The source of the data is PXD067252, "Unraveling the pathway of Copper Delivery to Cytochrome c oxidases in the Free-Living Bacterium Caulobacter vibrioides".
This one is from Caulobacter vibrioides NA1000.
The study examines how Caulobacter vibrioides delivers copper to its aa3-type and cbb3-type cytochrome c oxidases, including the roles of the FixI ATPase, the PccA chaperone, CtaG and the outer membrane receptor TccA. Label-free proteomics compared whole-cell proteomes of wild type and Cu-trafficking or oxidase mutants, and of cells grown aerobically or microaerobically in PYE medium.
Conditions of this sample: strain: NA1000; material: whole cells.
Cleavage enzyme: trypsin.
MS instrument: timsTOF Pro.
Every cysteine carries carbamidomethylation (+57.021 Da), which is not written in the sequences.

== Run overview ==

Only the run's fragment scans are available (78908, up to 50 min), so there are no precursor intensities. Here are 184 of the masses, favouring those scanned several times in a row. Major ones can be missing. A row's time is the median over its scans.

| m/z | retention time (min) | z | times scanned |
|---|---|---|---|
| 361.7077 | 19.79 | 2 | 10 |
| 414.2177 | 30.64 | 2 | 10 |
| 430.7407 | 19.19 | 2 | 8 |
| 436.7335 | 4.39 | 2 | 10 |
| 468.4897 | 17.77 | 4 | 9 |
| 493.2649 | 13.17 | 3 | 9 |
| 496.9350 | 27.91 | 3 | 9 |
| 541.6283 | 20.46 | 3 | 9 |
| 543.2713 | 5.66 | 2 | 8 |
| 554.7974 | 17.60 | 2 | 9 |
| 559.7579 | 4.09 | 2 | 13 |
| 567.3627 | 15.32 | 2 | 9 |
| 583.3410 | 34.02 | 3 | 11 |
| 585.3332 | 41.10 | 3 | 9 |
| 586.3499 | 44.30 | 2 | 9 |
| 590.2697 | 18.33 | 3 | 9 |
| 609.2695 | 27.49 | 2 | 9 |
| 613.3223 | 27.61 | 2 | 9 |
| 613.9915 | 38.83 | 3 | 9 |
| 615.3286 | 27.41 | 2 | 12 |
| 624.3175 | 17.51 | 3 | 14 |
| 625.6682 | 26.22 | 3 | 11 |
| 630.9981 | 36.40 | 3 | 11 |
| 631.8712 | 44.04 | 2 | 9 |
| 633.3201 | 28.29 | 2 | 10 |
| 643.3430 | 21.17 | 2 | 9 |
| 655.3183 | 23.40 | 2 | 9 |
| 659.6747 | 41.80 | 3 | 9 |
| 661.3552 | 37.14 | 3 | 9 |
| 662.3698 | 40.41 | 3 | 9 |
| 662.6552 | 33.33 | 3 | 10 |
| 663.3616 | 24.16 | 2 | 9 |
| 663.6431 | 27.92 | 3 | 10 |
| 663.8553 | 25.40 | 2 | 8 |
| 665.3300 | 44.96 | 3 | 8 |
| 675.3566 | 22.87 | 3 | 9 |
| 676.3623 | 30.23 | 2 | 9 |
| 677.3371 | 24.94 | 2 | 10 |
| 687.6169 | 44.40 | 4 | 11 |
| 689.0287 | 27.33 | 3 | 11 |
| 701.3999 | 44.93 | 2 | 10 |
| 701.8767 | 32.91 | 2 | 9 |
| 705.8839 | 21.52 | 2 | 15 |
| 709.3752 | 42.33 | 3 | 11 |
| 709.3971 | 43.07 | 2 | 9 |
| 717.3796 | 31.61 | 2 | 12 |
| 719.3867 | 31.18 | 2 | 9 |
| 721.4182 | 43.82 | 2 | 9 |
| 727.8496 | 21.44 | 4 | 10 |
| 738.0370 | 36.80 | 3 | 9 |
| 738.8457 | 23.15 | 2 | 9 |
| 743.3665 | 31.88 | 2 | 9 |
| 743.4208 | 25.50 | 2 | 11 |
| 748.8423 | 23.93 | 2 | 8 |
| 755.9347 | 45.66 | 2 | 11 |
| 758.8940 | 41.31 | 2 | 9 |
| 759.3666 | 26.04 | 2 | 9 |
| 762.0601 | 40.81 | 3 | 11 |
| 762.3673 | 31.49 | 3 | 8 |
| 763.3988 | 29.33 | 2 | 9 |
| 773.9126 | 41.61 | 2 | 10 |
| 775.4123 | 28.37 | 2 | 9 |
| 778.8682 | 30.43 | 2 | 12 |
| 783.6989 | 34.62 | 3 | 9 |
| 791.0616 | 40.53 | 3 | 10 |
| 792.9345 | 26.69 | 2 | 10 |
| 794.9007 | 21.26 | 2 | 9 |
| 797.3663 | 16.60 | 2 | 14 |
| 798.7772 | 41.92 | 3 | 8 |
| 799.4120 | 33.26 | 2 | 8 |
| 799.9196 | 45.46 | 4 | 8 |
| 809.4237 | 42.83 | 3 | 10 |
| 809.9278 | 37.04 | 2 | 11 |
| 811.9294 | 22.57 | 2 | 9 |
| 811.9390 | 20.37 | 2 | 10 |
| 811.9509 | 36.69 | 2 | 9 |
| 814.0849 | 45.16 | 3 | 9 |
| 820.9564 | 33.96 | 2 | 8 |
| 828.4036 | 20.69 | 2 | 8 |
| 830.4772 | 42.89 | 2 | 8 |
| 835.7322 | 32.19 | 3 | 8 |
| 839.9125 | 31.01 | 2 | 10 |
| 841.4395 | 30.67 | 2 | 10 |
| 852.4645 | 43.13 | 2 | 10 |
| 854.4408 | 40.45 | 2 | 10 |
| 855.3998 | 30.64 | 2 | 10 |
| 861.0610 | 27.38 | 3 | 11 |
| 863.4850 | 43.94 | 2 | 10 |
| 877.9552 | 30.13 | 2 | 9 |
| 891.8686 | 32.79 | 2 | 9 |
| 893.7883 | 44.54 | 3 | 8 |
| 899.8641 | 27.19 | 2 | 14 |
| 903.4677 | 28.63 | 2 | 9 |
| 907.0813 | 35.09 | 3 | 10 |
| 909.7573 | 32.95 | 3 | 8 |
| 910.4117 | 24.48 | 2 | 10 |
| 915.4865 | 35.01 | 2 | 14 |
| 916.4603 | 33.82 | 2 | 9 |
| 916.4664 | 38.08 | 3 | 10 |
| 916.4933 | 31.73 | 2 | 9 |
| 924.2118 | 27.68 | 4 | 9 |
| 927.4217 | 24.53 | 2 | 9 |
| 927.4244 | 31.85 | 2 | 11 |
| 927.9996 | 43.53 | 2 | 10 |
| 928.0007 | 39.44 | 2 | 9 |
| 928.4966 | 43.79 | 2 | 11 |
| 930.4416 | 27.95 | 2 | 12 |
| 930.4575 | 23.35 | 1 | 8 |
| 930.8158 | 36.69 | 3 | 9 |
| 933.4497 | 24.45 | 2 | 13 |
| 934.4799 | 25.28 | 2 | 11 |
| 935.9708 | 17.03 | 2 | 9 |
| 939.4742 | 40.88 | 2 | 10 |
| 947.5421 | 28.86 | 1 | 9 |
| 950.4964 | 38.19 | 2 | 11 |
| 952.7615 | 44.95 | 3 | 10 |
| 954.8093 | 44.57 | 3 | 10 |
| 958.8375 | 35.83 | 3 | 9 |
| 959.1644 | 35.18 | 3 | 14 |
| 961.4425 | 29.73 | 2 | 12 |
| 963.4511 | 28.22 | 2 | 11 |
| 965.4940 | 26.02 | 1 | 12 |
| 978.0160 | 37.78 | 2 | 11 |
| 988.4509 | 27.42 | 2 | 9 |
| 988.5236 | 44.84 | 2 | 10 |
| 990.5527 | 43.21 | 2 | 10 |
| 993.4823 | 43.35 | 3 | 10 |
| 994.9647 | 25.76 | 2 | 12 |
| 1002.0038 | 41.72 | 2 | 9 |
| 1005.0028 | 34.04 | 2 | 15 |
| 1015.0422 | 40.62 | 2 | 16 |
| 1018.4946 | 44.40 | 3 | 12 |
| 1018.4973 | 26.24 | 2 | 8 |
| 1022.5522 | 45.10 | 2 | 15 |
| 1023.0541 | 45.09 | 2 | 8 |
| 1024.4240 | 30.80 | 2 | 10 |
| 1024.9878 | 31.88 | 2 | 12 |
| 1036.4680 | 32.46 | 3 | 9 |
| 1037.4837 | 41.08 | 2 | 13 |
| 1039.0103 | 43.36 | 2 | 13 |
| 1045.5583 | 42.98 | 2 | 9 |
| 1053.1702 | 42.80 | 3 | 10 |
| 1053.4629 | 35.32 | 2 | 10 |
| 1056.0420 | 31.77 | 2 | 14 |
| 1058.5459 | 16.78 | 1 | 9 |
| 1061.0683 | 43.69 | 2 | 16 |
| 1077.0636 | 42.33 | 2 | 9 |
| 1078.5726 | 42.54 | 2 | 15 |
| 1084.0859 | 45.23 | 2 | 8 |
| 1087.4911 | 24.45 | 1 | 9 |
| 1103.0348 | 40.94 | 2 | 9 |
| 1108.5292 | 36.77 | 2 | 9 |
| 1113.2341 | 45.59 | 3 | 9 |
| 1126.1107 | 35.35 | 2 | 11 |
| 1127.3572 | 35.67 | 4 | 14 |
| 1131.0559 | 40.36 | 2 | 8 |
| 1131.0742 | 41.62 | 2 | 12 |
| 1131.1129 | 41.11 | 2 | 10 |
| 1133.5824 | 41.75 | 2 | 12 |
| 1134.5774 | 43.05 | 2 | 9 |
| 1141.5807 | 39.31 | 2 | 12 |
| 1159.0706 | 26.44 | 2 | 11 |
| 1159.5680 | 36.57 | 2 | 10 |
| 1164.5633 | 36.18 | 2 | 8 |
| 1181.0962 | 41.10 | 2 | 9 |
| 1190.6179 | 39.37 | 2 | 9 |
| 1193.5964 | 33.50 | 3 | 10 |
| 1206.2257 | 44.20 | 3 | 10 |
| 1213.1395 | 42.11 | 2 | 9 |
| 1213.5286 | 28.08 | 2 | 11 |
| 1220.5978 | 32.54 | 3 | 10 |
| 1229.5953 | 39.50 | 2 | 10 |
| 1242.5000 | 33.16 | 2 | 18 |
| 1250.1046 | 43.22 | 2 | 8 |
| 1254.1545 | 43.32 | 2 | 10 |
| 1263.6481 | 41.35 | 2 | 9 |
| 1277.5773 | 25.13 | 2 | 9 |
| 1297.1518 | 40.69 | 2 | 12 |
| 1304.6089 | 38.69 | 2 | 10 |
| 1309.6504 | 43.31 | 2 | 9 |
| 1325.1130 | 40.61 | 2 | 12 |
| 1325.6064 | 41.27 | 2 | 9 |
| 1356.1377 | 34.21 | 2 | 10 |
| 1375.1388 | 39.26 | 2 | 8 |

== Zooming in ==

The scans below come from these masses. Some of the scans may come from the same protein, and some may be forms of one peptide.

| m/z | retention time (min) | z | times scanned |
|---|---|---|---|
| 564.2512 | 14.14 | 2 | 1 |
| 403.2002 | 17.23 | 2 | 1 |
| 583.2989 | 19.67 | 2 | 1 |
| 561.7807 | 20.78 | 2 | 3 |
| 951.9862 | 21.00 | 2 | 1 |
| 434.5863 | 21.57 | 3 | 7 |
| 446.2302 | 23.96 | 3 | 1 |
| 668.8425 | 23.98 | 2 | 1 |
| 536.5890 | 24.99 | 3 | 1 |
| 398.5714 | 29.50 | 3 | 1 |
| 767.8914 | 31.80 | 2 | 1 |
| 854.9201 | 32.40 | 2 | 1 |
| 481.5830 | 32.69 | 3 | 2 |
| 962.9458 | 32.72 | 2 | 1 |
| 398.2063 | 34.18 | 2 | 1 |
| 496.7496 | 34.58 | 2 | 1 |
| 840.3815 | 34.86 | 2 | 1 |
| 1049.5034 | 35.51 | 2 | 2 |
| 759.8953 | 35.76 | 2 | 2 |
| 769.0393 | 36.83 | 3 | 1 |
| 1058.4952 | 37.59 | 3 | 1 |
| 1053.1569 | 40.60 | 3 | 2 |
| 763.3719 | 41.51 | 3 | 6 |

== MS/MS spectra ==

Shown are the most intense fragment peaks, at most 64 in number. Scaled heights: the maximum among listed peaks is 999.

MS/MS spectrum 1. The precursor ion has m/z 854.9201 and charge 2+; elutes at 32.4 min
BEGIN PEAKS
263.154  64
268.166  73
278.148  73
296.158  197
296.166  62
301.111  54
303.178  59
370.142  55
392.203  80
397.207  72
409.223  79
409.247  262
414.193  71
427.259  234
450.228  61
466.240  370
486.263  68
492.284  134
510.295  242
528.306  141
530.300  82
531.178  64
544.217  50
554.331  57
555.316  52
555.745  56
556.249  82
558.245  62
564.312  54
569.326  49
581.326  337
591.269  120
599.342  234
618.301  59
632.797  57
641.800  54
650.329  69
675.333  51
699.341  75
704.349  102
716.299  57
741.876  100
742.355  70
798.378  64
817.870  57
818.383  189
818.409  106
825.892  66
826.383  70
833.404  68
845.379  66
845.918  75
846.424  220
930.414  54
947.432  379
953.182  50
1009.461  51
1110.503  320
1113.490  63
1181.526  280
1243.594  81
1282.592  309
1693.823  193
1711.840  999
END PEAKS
Plausible peptides: no confident match

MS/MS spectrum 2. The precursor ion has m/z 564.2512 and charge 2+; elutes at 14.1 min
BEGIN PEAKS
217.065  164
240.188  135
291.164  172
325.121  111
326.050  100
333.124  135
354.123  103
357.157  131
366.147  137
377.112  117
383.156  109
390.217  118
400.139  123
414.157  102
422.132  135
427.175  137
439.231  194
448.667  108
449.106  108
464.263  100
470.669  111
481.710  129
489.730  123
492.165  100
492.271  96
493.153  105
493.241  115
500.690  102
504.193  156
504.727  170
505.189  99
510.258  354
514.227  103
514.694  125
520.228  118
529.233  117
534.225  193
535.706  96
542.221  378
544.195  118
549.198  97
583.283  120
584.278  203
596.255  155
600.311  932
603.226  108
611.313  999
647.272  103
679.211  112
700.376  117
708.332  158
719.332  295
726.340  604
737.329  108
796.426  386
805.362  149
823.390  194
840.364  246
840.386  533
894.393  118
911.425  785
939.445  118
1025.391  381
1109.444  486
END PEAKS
Plausible peptides: {"TDANDTATYR": "99%"}
From: Trans-feruloyl-CoA hydratase (CCNA_02484, A0A0H3C972)
Peaks accounted for: 439.231 is y3+; 493.241 is y4-NH3+; 504.727 is y9-H2O++; 510.258 is y4+; 611.313 is y5+; 708.332 is y6-H2O+; 726.340 is y6+; 840.386 is y7+; 894.393 is y8-NH3+; 911.425 is y8+

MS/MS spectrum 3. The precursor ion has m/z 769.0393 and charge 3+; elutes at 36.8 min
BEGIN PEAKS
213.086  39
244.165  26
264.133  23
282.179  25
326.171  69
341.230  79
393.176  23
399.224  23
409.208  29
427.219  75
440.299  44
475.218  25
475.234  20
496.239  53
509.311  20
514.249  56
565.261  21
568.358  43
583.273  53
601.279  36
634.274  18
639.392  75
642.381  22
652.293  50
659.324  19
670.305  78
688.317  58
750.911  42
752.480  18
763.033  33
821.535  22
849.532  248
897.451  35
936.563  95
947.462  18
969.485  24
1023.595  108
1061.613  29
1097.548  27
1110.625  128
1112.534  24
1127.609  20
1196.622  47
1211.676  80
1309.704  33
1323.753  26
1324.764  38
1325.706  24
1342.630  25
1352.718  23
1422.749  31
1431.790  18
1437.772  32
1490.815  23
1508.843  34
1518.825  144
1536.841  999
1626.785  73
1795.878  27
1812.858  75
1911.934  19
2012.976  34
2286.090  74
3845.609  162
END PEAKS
Plausible peptides: {"QYTVWGQVTEGM[Oxidation]EHVDALPK selected as M+1": "90%"}
From: Peptidyl-prolyl cis-trans isomerase (CCNA_01655, A0A0H3C7Y1)
Peaks accounted for: 244.165 is y2+; 264.133 is a2+; 393.176 is b3+; 475.218 is b4-NH3+; 642.381 is y6+; 763.033 is precursor-NH3+++; 947.462 is y17-H2O++; 1112.534 is y10+; 1342.630 is y12+; 1626.785 is y15+; 1812.858 is y16+; 1911.934 is y17+; 2012.976 is y18+

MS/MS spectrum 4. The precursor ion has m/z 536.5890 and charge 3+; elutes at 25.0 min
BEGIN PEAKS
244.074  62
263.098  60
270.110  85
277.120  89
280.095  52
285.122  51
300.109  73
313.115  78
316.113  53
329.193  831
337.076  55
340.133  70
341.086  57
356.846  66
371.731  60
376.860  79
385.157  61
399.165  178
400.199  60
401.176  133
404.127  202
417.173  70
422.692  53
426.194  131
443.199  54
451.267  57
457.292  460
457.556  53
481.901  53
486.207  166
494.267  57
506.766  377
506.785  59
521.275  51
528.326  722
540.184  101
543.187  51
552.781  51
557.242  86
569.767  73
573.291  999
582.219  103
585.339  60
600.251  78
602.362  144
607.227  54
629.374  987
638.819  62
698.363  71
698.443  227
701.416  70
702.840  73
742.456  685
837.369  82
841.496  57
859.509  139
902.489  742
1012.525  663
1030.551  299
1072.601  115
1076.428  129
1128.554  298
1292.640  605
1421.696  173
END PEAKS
Plausible peptides: {"EGEFDQCLTAKPGR": "99%"}
From: Uncharacterized protein (CCNA_00499, A0A0H3C4U1)
Peaks accounted for: 277.120 is int EF; 316.113 is b3+; 329.193 is y3+; 371.731 is y7++; 404.127 is int DQC; 457.292 is y4+; 506.766 is y9-H2O++; 528.326 is y5+; 573.291 is y10++; 629.374 is y6+; 702.840 is y12-NH3++; 742.456 is y7+; 902.489 is y8+; 1012.525 is y9-H2O+; 1030.551 is y9+; 1128.554 is y10-NH3+; 1292.640 is y11+; 1421.696 is y12+

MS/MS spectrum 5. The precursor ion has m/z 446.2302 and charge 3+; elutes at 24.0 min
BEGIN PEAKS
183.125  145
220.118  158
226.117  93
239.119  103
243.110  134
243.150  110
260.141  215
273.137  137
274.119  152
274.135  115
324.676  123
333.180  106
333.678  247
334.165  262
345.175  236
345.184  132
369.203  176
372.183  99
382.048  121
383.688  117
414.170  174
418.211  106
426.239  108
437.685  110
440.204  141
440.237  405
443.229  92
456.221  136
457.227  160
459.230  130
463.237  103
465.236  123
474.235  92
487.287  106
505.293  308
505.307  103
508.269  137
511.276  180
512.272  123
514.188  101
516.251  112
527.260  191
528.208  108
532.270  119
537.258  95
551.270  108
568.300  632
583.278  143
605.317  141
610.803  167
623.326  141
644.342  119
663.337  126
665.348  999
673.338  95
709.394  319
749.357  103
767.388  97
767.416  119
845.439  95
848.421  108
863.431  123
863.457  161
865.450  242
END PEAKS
Plausible peptides: {"VSWTPTPGAAGHR": "99%"}
From: M28 Zn-Peptidase (CCNA_00933, A0A0H3C4Z2)
Peaks accounted for: 333.180 is y7++; 369.203 is y3+; 440.237 is y4+; 456.221 is b4-H2O+; 474.235 is b4+; 511.276 is y5+; 551.270 is y6-NH3+; 568.300 is y6+; 610.803 is y12-NH3++; 665.348 is y7+; 749.357 is y8-NH3+; 845.439 is y9-H2O+; 863.457 is y9+

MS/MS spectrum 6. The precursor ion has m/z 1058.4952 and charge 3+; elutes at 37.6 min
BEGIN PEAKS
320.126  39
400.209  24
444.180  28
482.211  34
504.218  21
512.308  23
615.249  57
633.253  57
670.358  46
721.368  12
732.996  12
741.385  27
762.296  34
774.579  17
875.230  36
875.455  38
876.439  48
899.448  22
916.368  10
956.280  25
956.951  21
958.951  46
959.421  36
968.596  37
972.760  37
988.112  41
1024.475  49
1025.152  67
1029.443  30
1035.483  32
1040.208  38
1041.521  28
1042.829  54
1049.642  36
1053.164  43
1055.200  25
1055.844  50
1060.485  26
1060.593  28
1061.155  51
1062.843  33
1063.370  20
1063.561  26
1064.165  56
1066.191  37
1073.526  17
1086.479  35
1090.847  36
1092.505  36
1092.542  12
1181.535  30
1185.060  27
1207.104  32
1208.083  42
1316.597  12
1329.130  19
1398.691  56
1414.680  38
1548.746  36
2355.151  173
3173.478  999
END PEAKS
Plausible peptides: {"MSEGLDEGPILM[Oxidation]SQQVAIADDDTAASLHDK": "90%"}
From: Methionyl-tRNA formyltransferase (fmt, B8GYF1)
Peaks accounted for: 320.126 is a3+; 615.249 is b6-H2O+; 633.253 is b6+; 670.358 is y6+; 741.385 is y7+; 762.296 is b7+; 899.448 is y17++; 916.368 is b9+; 1029.443 is b10+; 2355.151 is y22+

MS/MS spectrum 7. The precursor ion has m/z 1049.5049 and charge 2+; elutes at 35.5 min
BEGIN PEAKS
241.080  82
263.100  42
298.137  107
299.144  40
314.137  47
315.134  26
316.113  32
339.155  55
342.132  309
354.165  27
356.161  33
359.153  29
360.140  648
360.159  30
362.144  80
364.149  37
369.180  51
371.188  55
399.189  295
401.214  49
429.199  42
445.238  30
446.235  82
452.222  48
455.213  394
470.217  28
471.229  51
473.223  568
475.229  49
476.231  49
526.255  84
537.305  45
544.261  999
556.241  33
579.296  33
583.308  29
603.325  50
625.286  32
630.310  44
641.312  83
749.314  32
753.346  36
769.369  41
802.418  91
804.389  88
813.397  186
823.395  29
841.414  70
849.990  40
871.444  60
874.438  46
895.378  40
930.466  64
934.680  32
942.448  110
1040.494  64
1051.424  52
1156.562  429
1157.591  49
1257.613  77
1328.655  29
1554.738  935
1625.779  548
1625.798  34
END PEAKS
Plausible peptides: none found

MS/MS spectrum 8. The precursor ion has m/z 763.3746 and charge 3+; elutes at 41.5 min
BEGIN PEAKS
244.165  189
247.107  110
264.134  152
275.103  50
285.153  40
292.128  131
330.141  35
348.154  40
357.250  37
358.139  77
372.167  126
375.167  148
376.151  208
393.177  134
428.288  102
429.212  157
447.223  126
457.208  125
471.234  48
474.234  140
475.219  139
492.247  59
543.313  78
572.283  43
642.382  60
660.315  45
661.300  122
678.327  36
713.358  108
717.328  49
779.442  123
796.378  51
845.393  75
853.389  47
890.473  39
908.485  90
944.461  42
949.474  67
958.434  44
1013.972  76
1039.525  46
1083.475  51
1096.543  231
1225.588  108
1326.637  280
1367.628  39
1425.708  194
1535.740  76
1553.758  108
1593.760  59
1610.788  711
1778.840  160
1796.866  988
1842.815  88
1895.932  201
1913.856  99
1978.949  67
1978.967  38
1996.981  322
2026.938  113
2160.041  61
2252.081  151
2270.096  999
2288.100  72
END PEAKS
Plausible peptides: {"QYTVWGQVTEGMEHVDALPK": "99%"}
From: Peptidyl-prolyl cis-trans isomerase (CCNA_01655, A0A0H3C7Y1)
Peaks accounted for: 244.165 is y2+; 264.134 is a2+; 275.103 is b2-NH3+; 285.153 is int GQV; 292.128 is b2+; 357.250 is y3+; 372.167 is int WGQ; 375.167 is b3-H2O+; 376.151 is b3-NH3+; 393.177 is b3+; 428.288 is y4+; 471.234 is int VWGQ; 474.234 is b4-H2O+; 475.219 is b4-NH3+; 492.247 is b4+; 543.313 is y5+; 642.382 is y6+; 660.315 is b5-H2O+; 661.300 is b5-NH3+; 678.327 is b5+; 713.358 is y13++; 779.442 is y7+; 845.393 is b7-H2O+; 890.473 is y8-H2O+; 908.485 is y8+; 944.461 is b8-H2O+; 1013.972 is b18-H2O++; 1039.525 is y9+; 1096.543 is y10+; 1225.588 is y11+; 1326.637 is y12+; 1425.708 is y13+; 1535.740 is y14-H2O+; 1553.758 is y14+; 1593.760 is y15-NH3+; 1610.788 is y15+; 1778.840 is y16-H2O+; 1796.866 is y16+; 1842.815 is b16-H2O+; 1895.932 is y17+; 1913.856 is b17-H2O+; 1978.967 is y18-H2O+; 1996.981 is y18+; 2026.938 is b18-H2O+; 2160.041 is y19+; 2288.100 is precursor+

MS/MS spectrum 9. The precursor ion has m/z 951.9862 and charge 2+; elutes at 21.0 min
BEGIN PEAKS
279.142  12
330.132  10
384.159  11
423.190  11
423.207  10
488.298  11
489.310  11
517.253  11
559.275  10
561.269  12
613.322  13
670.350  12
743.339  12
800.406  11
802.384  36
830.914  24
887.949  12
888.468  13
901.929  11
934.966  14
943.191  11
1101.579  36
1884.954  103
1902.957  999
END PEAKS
Plausible peptides: {"EIHHAVDPAKSDDVLEK": "60%", "something unlisted": "40%"}
From: Integral membrane protein (CCNA_00352, A0A0H3C4C4), if the peptide is right
Peaks accounted for: 517.253 is b4+; 802.384 is b7+; 830.914 is y15++; 1101.579 is y10+; 1902.957 is precursor+

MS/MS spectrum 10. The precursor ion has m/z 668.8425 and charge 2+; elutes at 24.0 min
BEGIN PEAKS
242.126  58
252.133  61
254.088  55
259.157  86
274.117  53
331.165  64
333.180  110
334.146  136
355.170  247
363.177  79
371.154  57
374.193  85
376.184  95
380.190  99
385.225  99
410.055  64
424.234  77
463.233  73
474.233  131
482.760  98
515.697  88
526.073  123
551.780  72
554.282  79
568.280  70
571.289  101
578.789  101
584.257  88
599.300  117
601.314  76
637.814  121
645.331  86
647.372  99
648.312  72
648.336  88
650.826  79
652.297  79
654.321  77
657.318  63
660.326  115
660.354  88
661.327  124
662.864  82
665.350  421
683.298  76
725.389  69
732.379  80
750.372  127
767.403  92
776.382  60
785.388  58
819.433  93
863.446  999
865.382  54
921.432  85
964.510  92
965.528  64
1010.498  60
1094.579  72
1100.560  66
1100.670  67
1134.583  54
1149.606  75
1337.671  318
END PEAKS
Same neutral mass as scan 5, at another charge and at about the same time. Recurring here: scan 5's b4+, y7+, y7++ and y9+.
Plausible peptides: {"VSWTPTPGAAGHR": "90%"}
From: M28 Zn-Peptidase (CCNA_00933, A0A0H3C4Z2)
Peaks accounted for: 333.180 is y7++; 355.170 is b3-H2O+; 474.233 is b4+; 482.760 is y10++; 571.289 is b5+; 648.312 is y7-NH3+; 654.321 is b6-H2O+; 660.326 is precursor-NH3++; 665.350 is y7+; 863.446 is y9+; 964.510 is y10+

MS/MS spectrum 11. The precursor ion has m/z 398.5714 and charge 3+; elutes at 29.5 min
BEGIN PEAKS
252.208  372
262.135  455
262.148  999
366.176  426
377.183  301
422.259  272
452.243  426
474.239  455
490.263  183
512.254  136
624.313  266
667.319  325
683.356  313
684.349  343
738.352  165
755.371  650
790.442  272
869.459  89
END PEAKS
Plausible peptides: {"VIIIAGHIDSR": "70%", "VILIAGHIDSR": "30%"}
From: M28 Zn-Peptidase (CCNA_00933, A0A0H3C4Z2)
Fragments explained for the first candidate: 262.148 is y2+; 366.176 is int HID; 377.183 is y3+; 490.263 is y4+; 667.319 is y6-NH3+; 684.349 is y6+; 738.352 is y7-NH3+; 755.371 is y7+

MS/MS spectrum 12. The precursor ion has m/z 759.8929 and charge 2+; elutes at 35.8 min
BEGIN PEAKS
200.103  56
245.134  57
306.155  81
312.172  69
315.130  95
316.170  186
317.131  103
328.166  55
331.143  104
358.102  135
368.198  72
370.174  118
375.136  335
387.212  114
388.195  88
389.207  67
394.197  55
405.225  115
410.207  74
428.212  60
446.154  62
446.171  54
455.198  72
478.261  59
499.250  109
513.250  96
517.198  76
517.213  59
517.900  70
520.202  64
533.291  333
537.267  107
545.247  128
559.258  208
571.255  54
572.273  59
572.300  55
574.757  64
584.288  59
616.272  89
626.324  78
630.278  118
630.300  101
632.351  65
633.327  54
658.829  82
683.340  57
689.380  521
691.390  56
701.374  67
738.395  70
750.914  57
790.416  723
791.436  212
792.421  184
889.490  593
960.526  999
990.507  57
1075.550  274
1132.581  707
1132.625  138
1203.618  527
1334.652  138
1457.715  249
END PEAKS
Plausible peptides: {"AIMAGDAVTGVQVMR": "99%"}
From: Methionyl-tRNA formyltransferase (fmt, B8GYF1)
Peaks accounted for: 245.134 is int IM; 306.155 is y2+; 315.130 is int AGDA; 316.170 is b3+; 375.136 is int MAGD; 387.212 is b4+; 388.195 is y3-NH3+; 405.225 is y3+; 533.291 is y4+; 559.258 is b6+; 630.300 is b7+; 632.351 is y5+; 658.829 is y13-H2O++; 689.380 is y6+; 790.416 is y7+; 889.490 is y8+; 960.526 is y9+; 1075.550 is y10+; 1132.581 is y11+; 1203.618 is y12+; 1334.652 is y13+

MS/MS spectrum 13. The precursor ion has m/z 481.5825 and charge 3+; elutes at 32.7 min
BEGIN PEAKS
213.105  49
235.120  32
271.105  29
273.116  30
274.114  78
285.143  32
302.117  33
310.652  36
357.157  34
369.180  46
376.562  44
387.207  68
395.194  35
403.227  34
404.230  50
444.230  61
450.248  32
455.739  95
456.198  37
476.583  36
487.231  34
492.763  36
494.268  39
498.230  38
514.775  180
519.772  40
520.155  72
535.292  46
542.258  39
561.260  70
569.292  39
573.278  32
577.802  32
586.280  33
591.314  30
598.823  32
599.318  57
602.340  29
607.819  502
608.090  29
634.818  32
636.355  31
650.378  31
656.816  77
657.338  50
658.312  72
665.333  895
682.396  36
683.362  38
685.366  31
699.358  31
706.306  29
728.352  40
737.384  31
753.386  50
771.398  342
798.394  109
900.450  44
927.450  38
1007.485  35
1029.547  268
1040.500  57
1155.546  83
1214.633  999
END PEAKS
Plausible peptides: {"IDWTRPAAEIDR": "99%"}
From: Methionyl-tRNA formyltransferase (fmt, B8GYF1)
Peaks accounted for: 273.116 is y2-NH3+; 369.180 is int PAAE; 387.207 is a3+; 403.227 is y3+; 455.739 is y8-NH3++; 498.230 is b4-H2O+; 514.775 is y9++; 586.280 is y5-NH3+; 598.823 is y10-H2O++; 607.819 is y10++; 634.818 is b11++; 656.816 is y11-NH3++; 665.333 is y11++; 753.386 is y7-H2O+; 771.398 is y7+; 1040.500 is b9+; 1214.633 is y10+

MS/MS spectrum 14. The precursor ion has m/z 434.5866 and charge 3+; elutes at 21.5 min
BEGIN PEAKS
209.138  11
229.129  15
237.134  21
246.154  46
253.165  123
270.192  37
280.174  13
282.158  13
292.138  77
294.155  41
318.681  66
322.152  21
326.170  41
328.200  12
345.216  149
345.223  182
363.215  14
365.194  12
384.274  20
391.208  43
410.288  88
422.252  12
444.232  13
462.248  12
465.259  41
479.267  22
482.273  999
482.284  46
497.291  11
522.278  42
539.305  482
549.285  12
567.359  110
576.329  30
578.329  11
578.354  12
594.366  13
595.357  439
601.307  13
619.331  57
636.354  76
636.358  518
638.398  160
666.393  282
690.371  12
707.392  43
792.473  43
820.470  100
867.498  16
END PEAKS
Plausible peptides: {"LRPDLAPGHVAR": "99%"}
From: Peptidyl-prolyl cis-trans isomerase (CCNA_01655, A0A0H3C7Y1)
Peaks accounted for: 209.138 is int HV-CO; 229.129 is y2-NH3+; 237.134 is int HV; 246.154 is y2+; 253.165 is b2-NH3+; 270.192 is b2+; 292.138 is int PGH; 294.155 is int GHV; 318.681 is y6++; 326.170 is int PDL; 328.200 is y3-NH3+; 345.223 is y3+; 365.194 is int GHVA; 391.208 is int PGHV; 462.248 is int PGHVA; 465.259 is y4-NH3+; 479.267 is b9++; 482.273 is b4+; 482.284 is y4+; 522.278 is y5-NH3+; 539.305 is y5+; 567.359 is a5+; 578.329 is b5-NH3+; 595.357 is b5+; 619.331 is y6-NH3+; 636.358 is y6+; 638.398 is a6+; 666.393 is b6+; 690.371 is y7-NH3+; 707.392 is y7+; 792.473 is a8+; 820.470 is b8+

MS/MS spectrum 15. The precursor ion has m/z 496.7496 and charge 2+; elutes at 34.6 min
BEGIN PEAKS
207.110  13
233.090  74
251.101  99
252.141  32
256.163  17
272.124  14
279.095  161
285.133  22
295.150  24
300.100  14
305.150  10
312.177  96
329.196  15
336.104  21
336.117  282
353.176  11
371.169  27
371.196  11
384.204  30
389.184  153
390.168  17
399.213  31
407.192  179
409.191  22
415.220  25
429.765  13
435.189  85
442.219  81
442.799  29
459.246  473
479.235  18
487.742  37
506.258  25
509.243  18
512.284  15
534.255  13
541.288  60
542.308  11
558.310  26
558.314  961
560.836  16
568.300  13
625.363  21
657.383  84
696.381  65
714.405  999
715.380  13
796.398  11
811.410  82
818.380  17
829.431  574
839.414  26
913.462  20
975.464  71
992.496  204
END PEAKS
Plausible peptides: {"YDGVVFHR": "99%"}
From: Peptidyl-prolyl cis-trans isomerase (CCNA_01655, A0A0H3C7Y1)
Peaks accounted for: 251.101 is a2+; 256.163 is int GVV; 272.124 is int DGV; 279.095 is b2+; 285.133 is int FH; 295.150 is y2-NH3+; 312.177 is y2+; 329.196 is y5++; 336.117 is b3+; 384.204 is int VFH; 407.192 is a4+; 415.220 is y7++; 435.189 is b4+; 442.219 is y3-NH3+; 459.246 is y3+; 487.742 is precursor-H2O++; 506.258 is a5+; 534.255 is b5+; 541.288 is y4-NH3+; 558.314 is y4+; 657.383 is y5+; 714.405 is y6+; 811.410 is y7-H2O+; 818.380 is b7+; 829.431 is y7+; 992.496 is precursor+

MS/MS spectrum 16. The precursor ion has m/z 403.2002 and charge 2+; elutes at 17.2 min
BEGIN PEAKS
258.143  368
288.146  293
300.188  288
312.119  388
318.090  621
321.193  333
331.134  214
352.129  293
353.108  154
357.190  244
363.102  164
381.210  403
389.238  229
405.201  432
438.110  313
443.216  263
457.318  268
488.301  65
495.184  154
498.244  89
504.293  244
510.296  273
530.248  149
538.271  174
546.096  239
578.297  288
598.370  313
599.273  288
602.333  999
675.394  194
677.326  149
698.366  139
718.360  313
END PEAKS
Plausible peptides: {"SDDVLEK": "98%"}
From: Integral membrane protein (CCNA_00352, A0A0H3C4C4)
Peaks accounted for: 258.143 is y2-H2O+; 318.090 is b3+; 389.238 is y3+; 488.301 is y4+; 530.248 is b5+; 718.360 is y6+

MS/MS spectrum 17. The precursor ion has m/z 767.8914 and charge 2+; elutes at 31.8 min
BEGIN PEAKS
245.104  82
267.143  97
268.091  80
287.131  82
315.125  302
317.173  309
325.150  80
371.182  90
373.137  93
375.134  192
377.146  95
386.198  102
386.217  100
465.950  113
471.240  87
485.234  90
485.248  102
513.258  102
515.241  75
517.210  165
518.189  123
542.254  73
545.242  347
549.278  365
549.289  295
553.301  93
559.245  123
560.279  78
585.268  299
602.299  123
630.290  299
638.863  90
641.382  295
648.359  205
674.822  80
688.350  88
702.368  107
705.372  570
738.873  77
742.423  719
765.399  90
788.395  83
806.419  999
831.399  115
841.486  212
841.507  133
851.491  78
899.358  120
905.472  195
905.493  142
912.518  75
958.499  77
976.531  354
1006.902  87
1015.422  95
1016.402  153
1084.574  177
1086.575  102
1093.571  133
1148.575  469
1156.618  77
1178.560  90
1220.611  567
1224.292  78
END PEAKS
Compared with scan 12, the neutral mass is about 16.00 Da heavier. The peaks in common include that scan's b6+ and b7+. Moved by the same mass: that scan's y4+ to 549.278, y5+ to 648.359, y6+ to 705.372, y7+ to 806.419, y8+ to 905.493.
Plausible peptides: {"AIMAGDAVTGVQVM[Oxidation]R": "99%"}
From: Methionyl-tRNA formyltransferase (fmt, B8GYF1)
Peaks accounted for: 375.134 is int MAGD; 549.278 is y4+; 559.245 is b6+; 602.299 is a7+; 630.290 is b7+; 648.359 is y5+; 688.350 is y6-NH3+; 705.372 is y6+; 742.423 is y7-CH4SO+; 788.395 is y7-H2O+; 806.419 is y7+; 841.486 is y8-CH4SO+; 905.493 is y8+; 958.499 is y9-H2O+; 976.531 is y9+; 1084.574 is y11-CH4SO+; 1148.575 is y11+

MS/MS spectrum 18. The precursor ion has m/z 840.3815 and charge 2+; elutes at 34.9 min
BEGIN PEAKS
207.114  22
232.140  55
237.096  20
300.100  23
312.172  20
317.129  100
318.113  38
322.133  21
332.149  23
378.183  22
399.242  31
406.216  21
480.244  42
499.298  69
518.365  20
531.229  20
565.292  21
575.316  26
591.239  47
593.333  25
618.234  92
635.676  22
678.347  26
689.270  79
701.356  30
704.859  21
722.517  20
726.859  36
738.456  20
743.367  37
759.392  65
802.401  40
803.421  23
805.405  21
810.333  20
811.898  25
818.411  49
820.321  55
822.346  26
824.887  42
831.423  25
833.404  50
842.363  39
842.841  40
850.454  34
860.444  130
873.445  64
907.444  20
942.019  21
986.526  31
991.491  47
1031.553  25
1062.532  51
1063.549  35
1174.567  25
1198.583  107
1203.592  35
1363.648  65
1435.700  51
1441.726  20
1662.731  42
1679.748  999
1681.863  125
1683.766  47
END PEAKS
Plausible peptides: {"DAMYHAMTGELIDGR": "90%"}
From: Trans-feruloyl-CoA hydratase (CCNA_02484, A0A0H3C972)
Peaks accounted for: 232.140 is y2+; 300.100 is b3-H2O+; 318.113 is b3+; 618.234 is b5+; 689.270 is b6+; 759.392 is y7+; 820.321 is b7+; 860.444 is y8+; 991.491 is y9+; 1062.532 is y10+; 1679.748 is precursor+

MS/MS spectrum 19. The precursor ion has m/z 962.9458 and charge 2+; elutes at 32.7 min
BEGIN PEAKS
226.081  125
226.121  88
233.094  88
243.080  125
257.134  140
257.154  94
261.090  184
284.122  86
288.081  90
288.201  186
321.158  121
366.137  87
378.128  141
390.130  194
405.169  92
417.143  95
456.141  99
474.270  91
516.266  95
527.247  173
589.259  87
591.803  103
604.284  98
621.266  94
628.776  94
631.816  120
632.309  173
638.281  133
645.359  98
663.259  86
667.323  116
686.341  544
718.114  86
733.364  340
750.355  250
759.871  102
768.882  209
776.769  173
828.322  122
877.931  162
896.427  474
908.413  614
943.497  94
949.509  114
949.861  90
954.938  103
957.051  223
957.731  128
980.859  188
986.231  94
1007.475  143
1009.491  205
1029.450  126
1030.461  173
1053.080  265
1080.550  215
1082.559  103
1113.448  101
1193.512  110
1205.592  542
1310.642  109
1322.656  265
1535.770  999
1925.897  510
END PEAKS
Plausible peptides: {"EMEPETQALYAGACVQK": "90%"}
From: BetA-family choline dehydrogenase (CCNA_01710, A0A0H3C784)
Peaks accounted for: 233.094 is a2+; 243.080 is b2-H2O+; 261.090 is b2+; 390.130 is b3+; 527.247 is int PETQA; 733.364 is y7+; 759.871 is y14-NH3++; 896.427 is y8+; 1029.450 is b9+; 1080.550 is y10+

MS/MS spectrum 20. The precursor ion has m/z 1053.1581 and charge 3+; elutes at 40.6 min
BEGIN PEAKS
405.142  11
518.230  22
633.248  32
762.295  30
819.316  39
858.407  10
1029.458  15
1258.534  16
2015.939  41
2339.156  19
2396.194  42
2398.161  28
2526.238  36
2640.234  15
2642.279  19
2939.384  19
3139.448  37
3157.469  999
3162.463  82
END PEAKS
Relative to scan 6, this peptide measures about 16.01 Da lighter. Recurring here: scan 6's b6+, b7+ and b10+. Moved by the same mass: scan 6's y22+ to 2339.156.
Plausible peptides: {"MSEGLDEGPILMSQQVAIADDDTAASLHDK": "90%"}
From: Methionyl-tRNA formyltransferase (fmt, B8GYF1)
Peaks accounted for: 405.142 is b4+; 518.230 is b5+; 633.248 is b6+; 762.295 is b7+; 819.316 is b8+; 1029.458 is b10+; 1258.534 is y12+; 2015.939 is y19+; 2339.156 is y22+; 2396.194 is y23+; 2640.234 is y25+; 2939.384 is y28+; 3157.469 is precursor+

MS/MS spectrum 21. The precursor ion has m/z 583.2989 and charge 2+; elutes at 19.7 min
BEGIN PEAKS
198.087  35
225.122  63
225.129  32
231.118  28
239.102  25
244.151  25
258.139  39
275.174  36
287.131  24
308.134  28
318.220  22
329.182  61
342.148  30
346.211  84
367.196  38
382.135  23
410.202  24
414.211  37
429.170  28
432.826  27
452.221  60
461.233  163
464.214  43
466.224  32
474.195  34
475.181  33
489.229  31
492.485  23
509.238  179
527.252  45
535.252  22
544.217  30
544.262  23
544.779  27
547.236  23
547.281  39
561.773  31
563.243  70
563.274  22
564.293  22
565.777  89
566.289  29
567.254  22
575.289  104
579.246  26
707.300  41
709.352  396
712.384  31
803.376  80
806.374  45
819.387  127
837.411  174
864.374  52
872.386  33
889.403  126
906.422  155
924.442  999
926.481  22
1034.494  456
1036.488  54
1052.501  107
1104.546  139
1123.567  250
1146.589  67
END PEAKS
Plausible peptides: unassigned

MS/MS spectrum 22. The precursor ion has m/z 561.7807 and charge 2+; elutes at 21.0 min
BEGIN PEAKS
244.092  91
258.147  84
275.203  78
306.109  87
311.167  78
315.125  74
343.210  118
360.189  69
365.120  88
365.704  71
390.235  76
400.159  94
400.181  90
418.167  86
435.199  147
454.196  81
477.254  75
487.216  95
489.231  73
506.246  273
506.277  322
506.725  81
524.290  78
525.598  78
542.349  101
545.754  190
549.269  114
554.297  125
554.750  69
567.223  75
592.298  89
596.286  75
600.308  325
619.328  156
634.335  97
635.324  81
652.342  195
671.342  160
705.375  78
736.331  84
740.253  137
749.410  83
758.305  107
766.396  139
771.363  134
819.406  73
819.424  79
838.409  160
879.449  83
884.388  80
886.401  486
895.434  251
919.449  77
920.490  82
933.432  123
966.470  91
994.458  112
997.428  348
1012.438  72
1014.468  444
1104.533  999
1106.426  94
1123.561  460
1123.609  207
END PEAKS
Plausible peptides: {"GVQDAQTFTR": "90%"}
From: Methionyl-tRNA formyltransferase (fmt, B8GYF1)
Peaks accounted for: 400.181 is b4+; 454.196 is b5-NH3+; 506.277 is y4-H2O+; 524.290 is y4+; 634.335 is y5-H2O+; 635.324 is y5-NH3+; 652.342 is y5+; 705.375 is y6-H2O+; 838.409 is y7+; 966.470 is y8+

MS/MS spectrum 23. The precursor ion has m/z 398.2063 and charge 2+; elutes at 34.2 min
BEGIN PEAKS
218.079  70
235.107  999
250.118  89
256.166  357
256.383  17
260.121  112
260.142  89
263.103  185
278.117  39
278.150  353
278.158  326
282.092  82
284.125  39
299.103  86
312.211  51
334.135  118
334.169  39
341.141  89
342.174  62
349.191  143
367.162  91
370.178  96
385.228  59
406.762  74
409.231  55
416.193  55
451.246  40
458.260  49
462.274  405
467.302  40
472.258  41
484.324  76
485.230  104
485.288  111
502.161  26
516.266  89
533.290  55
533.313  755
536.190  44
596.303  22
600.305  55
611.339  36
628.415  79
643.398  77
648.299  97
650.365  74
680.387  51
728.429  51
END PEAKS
Plausible peptides: {"DFALAMK": "99%"}
From: dITP/XTP pyrophosphatase (CC_0146, Q9ABS4)
Peaks accounted for: 235.107 is a2+; 256.166 is int ALA; 260.142 is y2-H2O+; 263.103 is b2+; 278.150 is y2+; 334.135 is b3+; 349.191 is y3+; 462.274 is y4+; 533.313 is y5+; 680.387 is y6+

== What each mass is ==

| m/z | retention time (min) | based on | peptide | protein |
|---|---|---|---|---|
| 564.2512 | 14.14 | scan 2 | TDANDTATYR | Trans-feruloyl-CoA hydratase (A0A0H3C972) |
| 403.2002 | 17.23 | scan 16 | SDDVLEK | Integral membrane protein (A0A0H3C4C4) |
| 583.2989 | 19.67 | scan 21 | no label | - |
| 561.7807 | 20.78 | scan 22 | GVQDAQTFTR | fmt |
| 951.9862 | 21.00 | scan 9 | EIHHAVDPAKSDDVLEK (uncertain) | Integral membrane protein (A0A0H3C4C4), if the peptide is right |
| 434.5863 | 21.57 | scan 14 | LRPDLAPGHVAR | Peptidyl-prolyl cis-trans isomerase (A0A0H3C7Y1) |
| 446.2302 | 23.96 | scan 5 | VSWTPTPGAAGHR | M28 Zn-Peptidase (A0A0H3C4Z2) |
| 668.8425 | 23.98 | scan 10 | VSWTPTPGAAGHR | M28 Zn-Peptidase (A0A0H3C4Z2) |
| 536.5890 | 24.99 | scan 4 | EGEFDQCLTAKPGR | Uncharacterized protein (A0A0H3C4U1) |
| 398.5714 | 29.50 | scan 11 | VIIIAGHIDSR (I or L uncertain) | M28 Zn-Peptidase (A0A0H3C4Z2) |
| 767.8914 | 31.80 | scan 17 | AIMAGDAVTGVQVM[Oxidation]R | fmt |
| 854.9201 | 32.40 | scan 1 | no label | - |
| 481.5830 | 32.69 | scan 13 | IDWTRPAAEIDR | fmt |
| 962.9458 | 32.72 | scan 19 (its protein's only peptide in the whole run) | EMEPETQALYAGACVQK | BetA-family choline dehydrogenase (A0A0H3C784) (rests on one peptide) |
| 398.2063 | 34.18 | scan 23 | DFALAMK | CC_0146 |
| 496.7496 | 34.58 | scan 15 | YDGVVFHR | Peptidyl-prolyl cis-trans isomerase (A0A0H3C7Y1) |
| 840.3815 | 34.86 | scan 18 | DAMYHAMTGELIDGR | Trans-feruloyl-CoA hydratase (A0A0H3C972) |
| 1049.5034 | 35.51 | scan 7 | no label | - |
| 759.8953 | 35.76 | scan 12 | AIMAGDAVTGVQVMR | fmt |
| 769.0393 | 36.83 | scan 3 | QYTVWGQVTEGM[Oxidation]EHVDALPK selected as M+1 | Peptidyl-prolyl cis-trans isomerase (A0A0H3C7Y1) |
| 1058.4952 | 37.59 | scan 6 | MSEGLDEGPILM[Oxidation]SQQVAIADDDTAASLHDK | fmt |
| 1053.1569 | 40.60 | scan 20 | MSEGLDEGPILMSQQVAIADDDTAASLHDK | fmt |
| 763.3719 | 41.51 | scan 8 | QYTVWGQVTEGMEHVDALPK | Peptidyl-prolyl cis-trans isomerase (A0A0H3C7Y1) |

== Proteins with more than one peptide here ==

- Scans 2 and 18: 2 peptides of Trans-feruloyl-CoA hydratase (CCNA_02484, A0A0H3C972). These scans cover residues 2-11 and 162-176 of its 275 residues.
- Scans 3, 8, 14 and 15: 3 peptides of Peptidyl-prolyl cis-trans isomerase (CCNA_01655, A0A0H3C7Y1). These scans cover residues 22-33, 43-50 and 117-136 of its 155 residues.
- Scans 5, 10 and 11: 2 peptides of M28 Zn-Peptidase (CCNA_00933, A0A0H3C4Z2). These scans cover residues 134-144 and 385-397 of its 468 residues.
- Scans 6, 12, 13, 17, 20 and 22: 4 peptides of Methionyl-tRNA formyltransferase (fmt, B8GYF1). These scans cover residues 123-167, 211-222 and 288-297 of its 308 residues.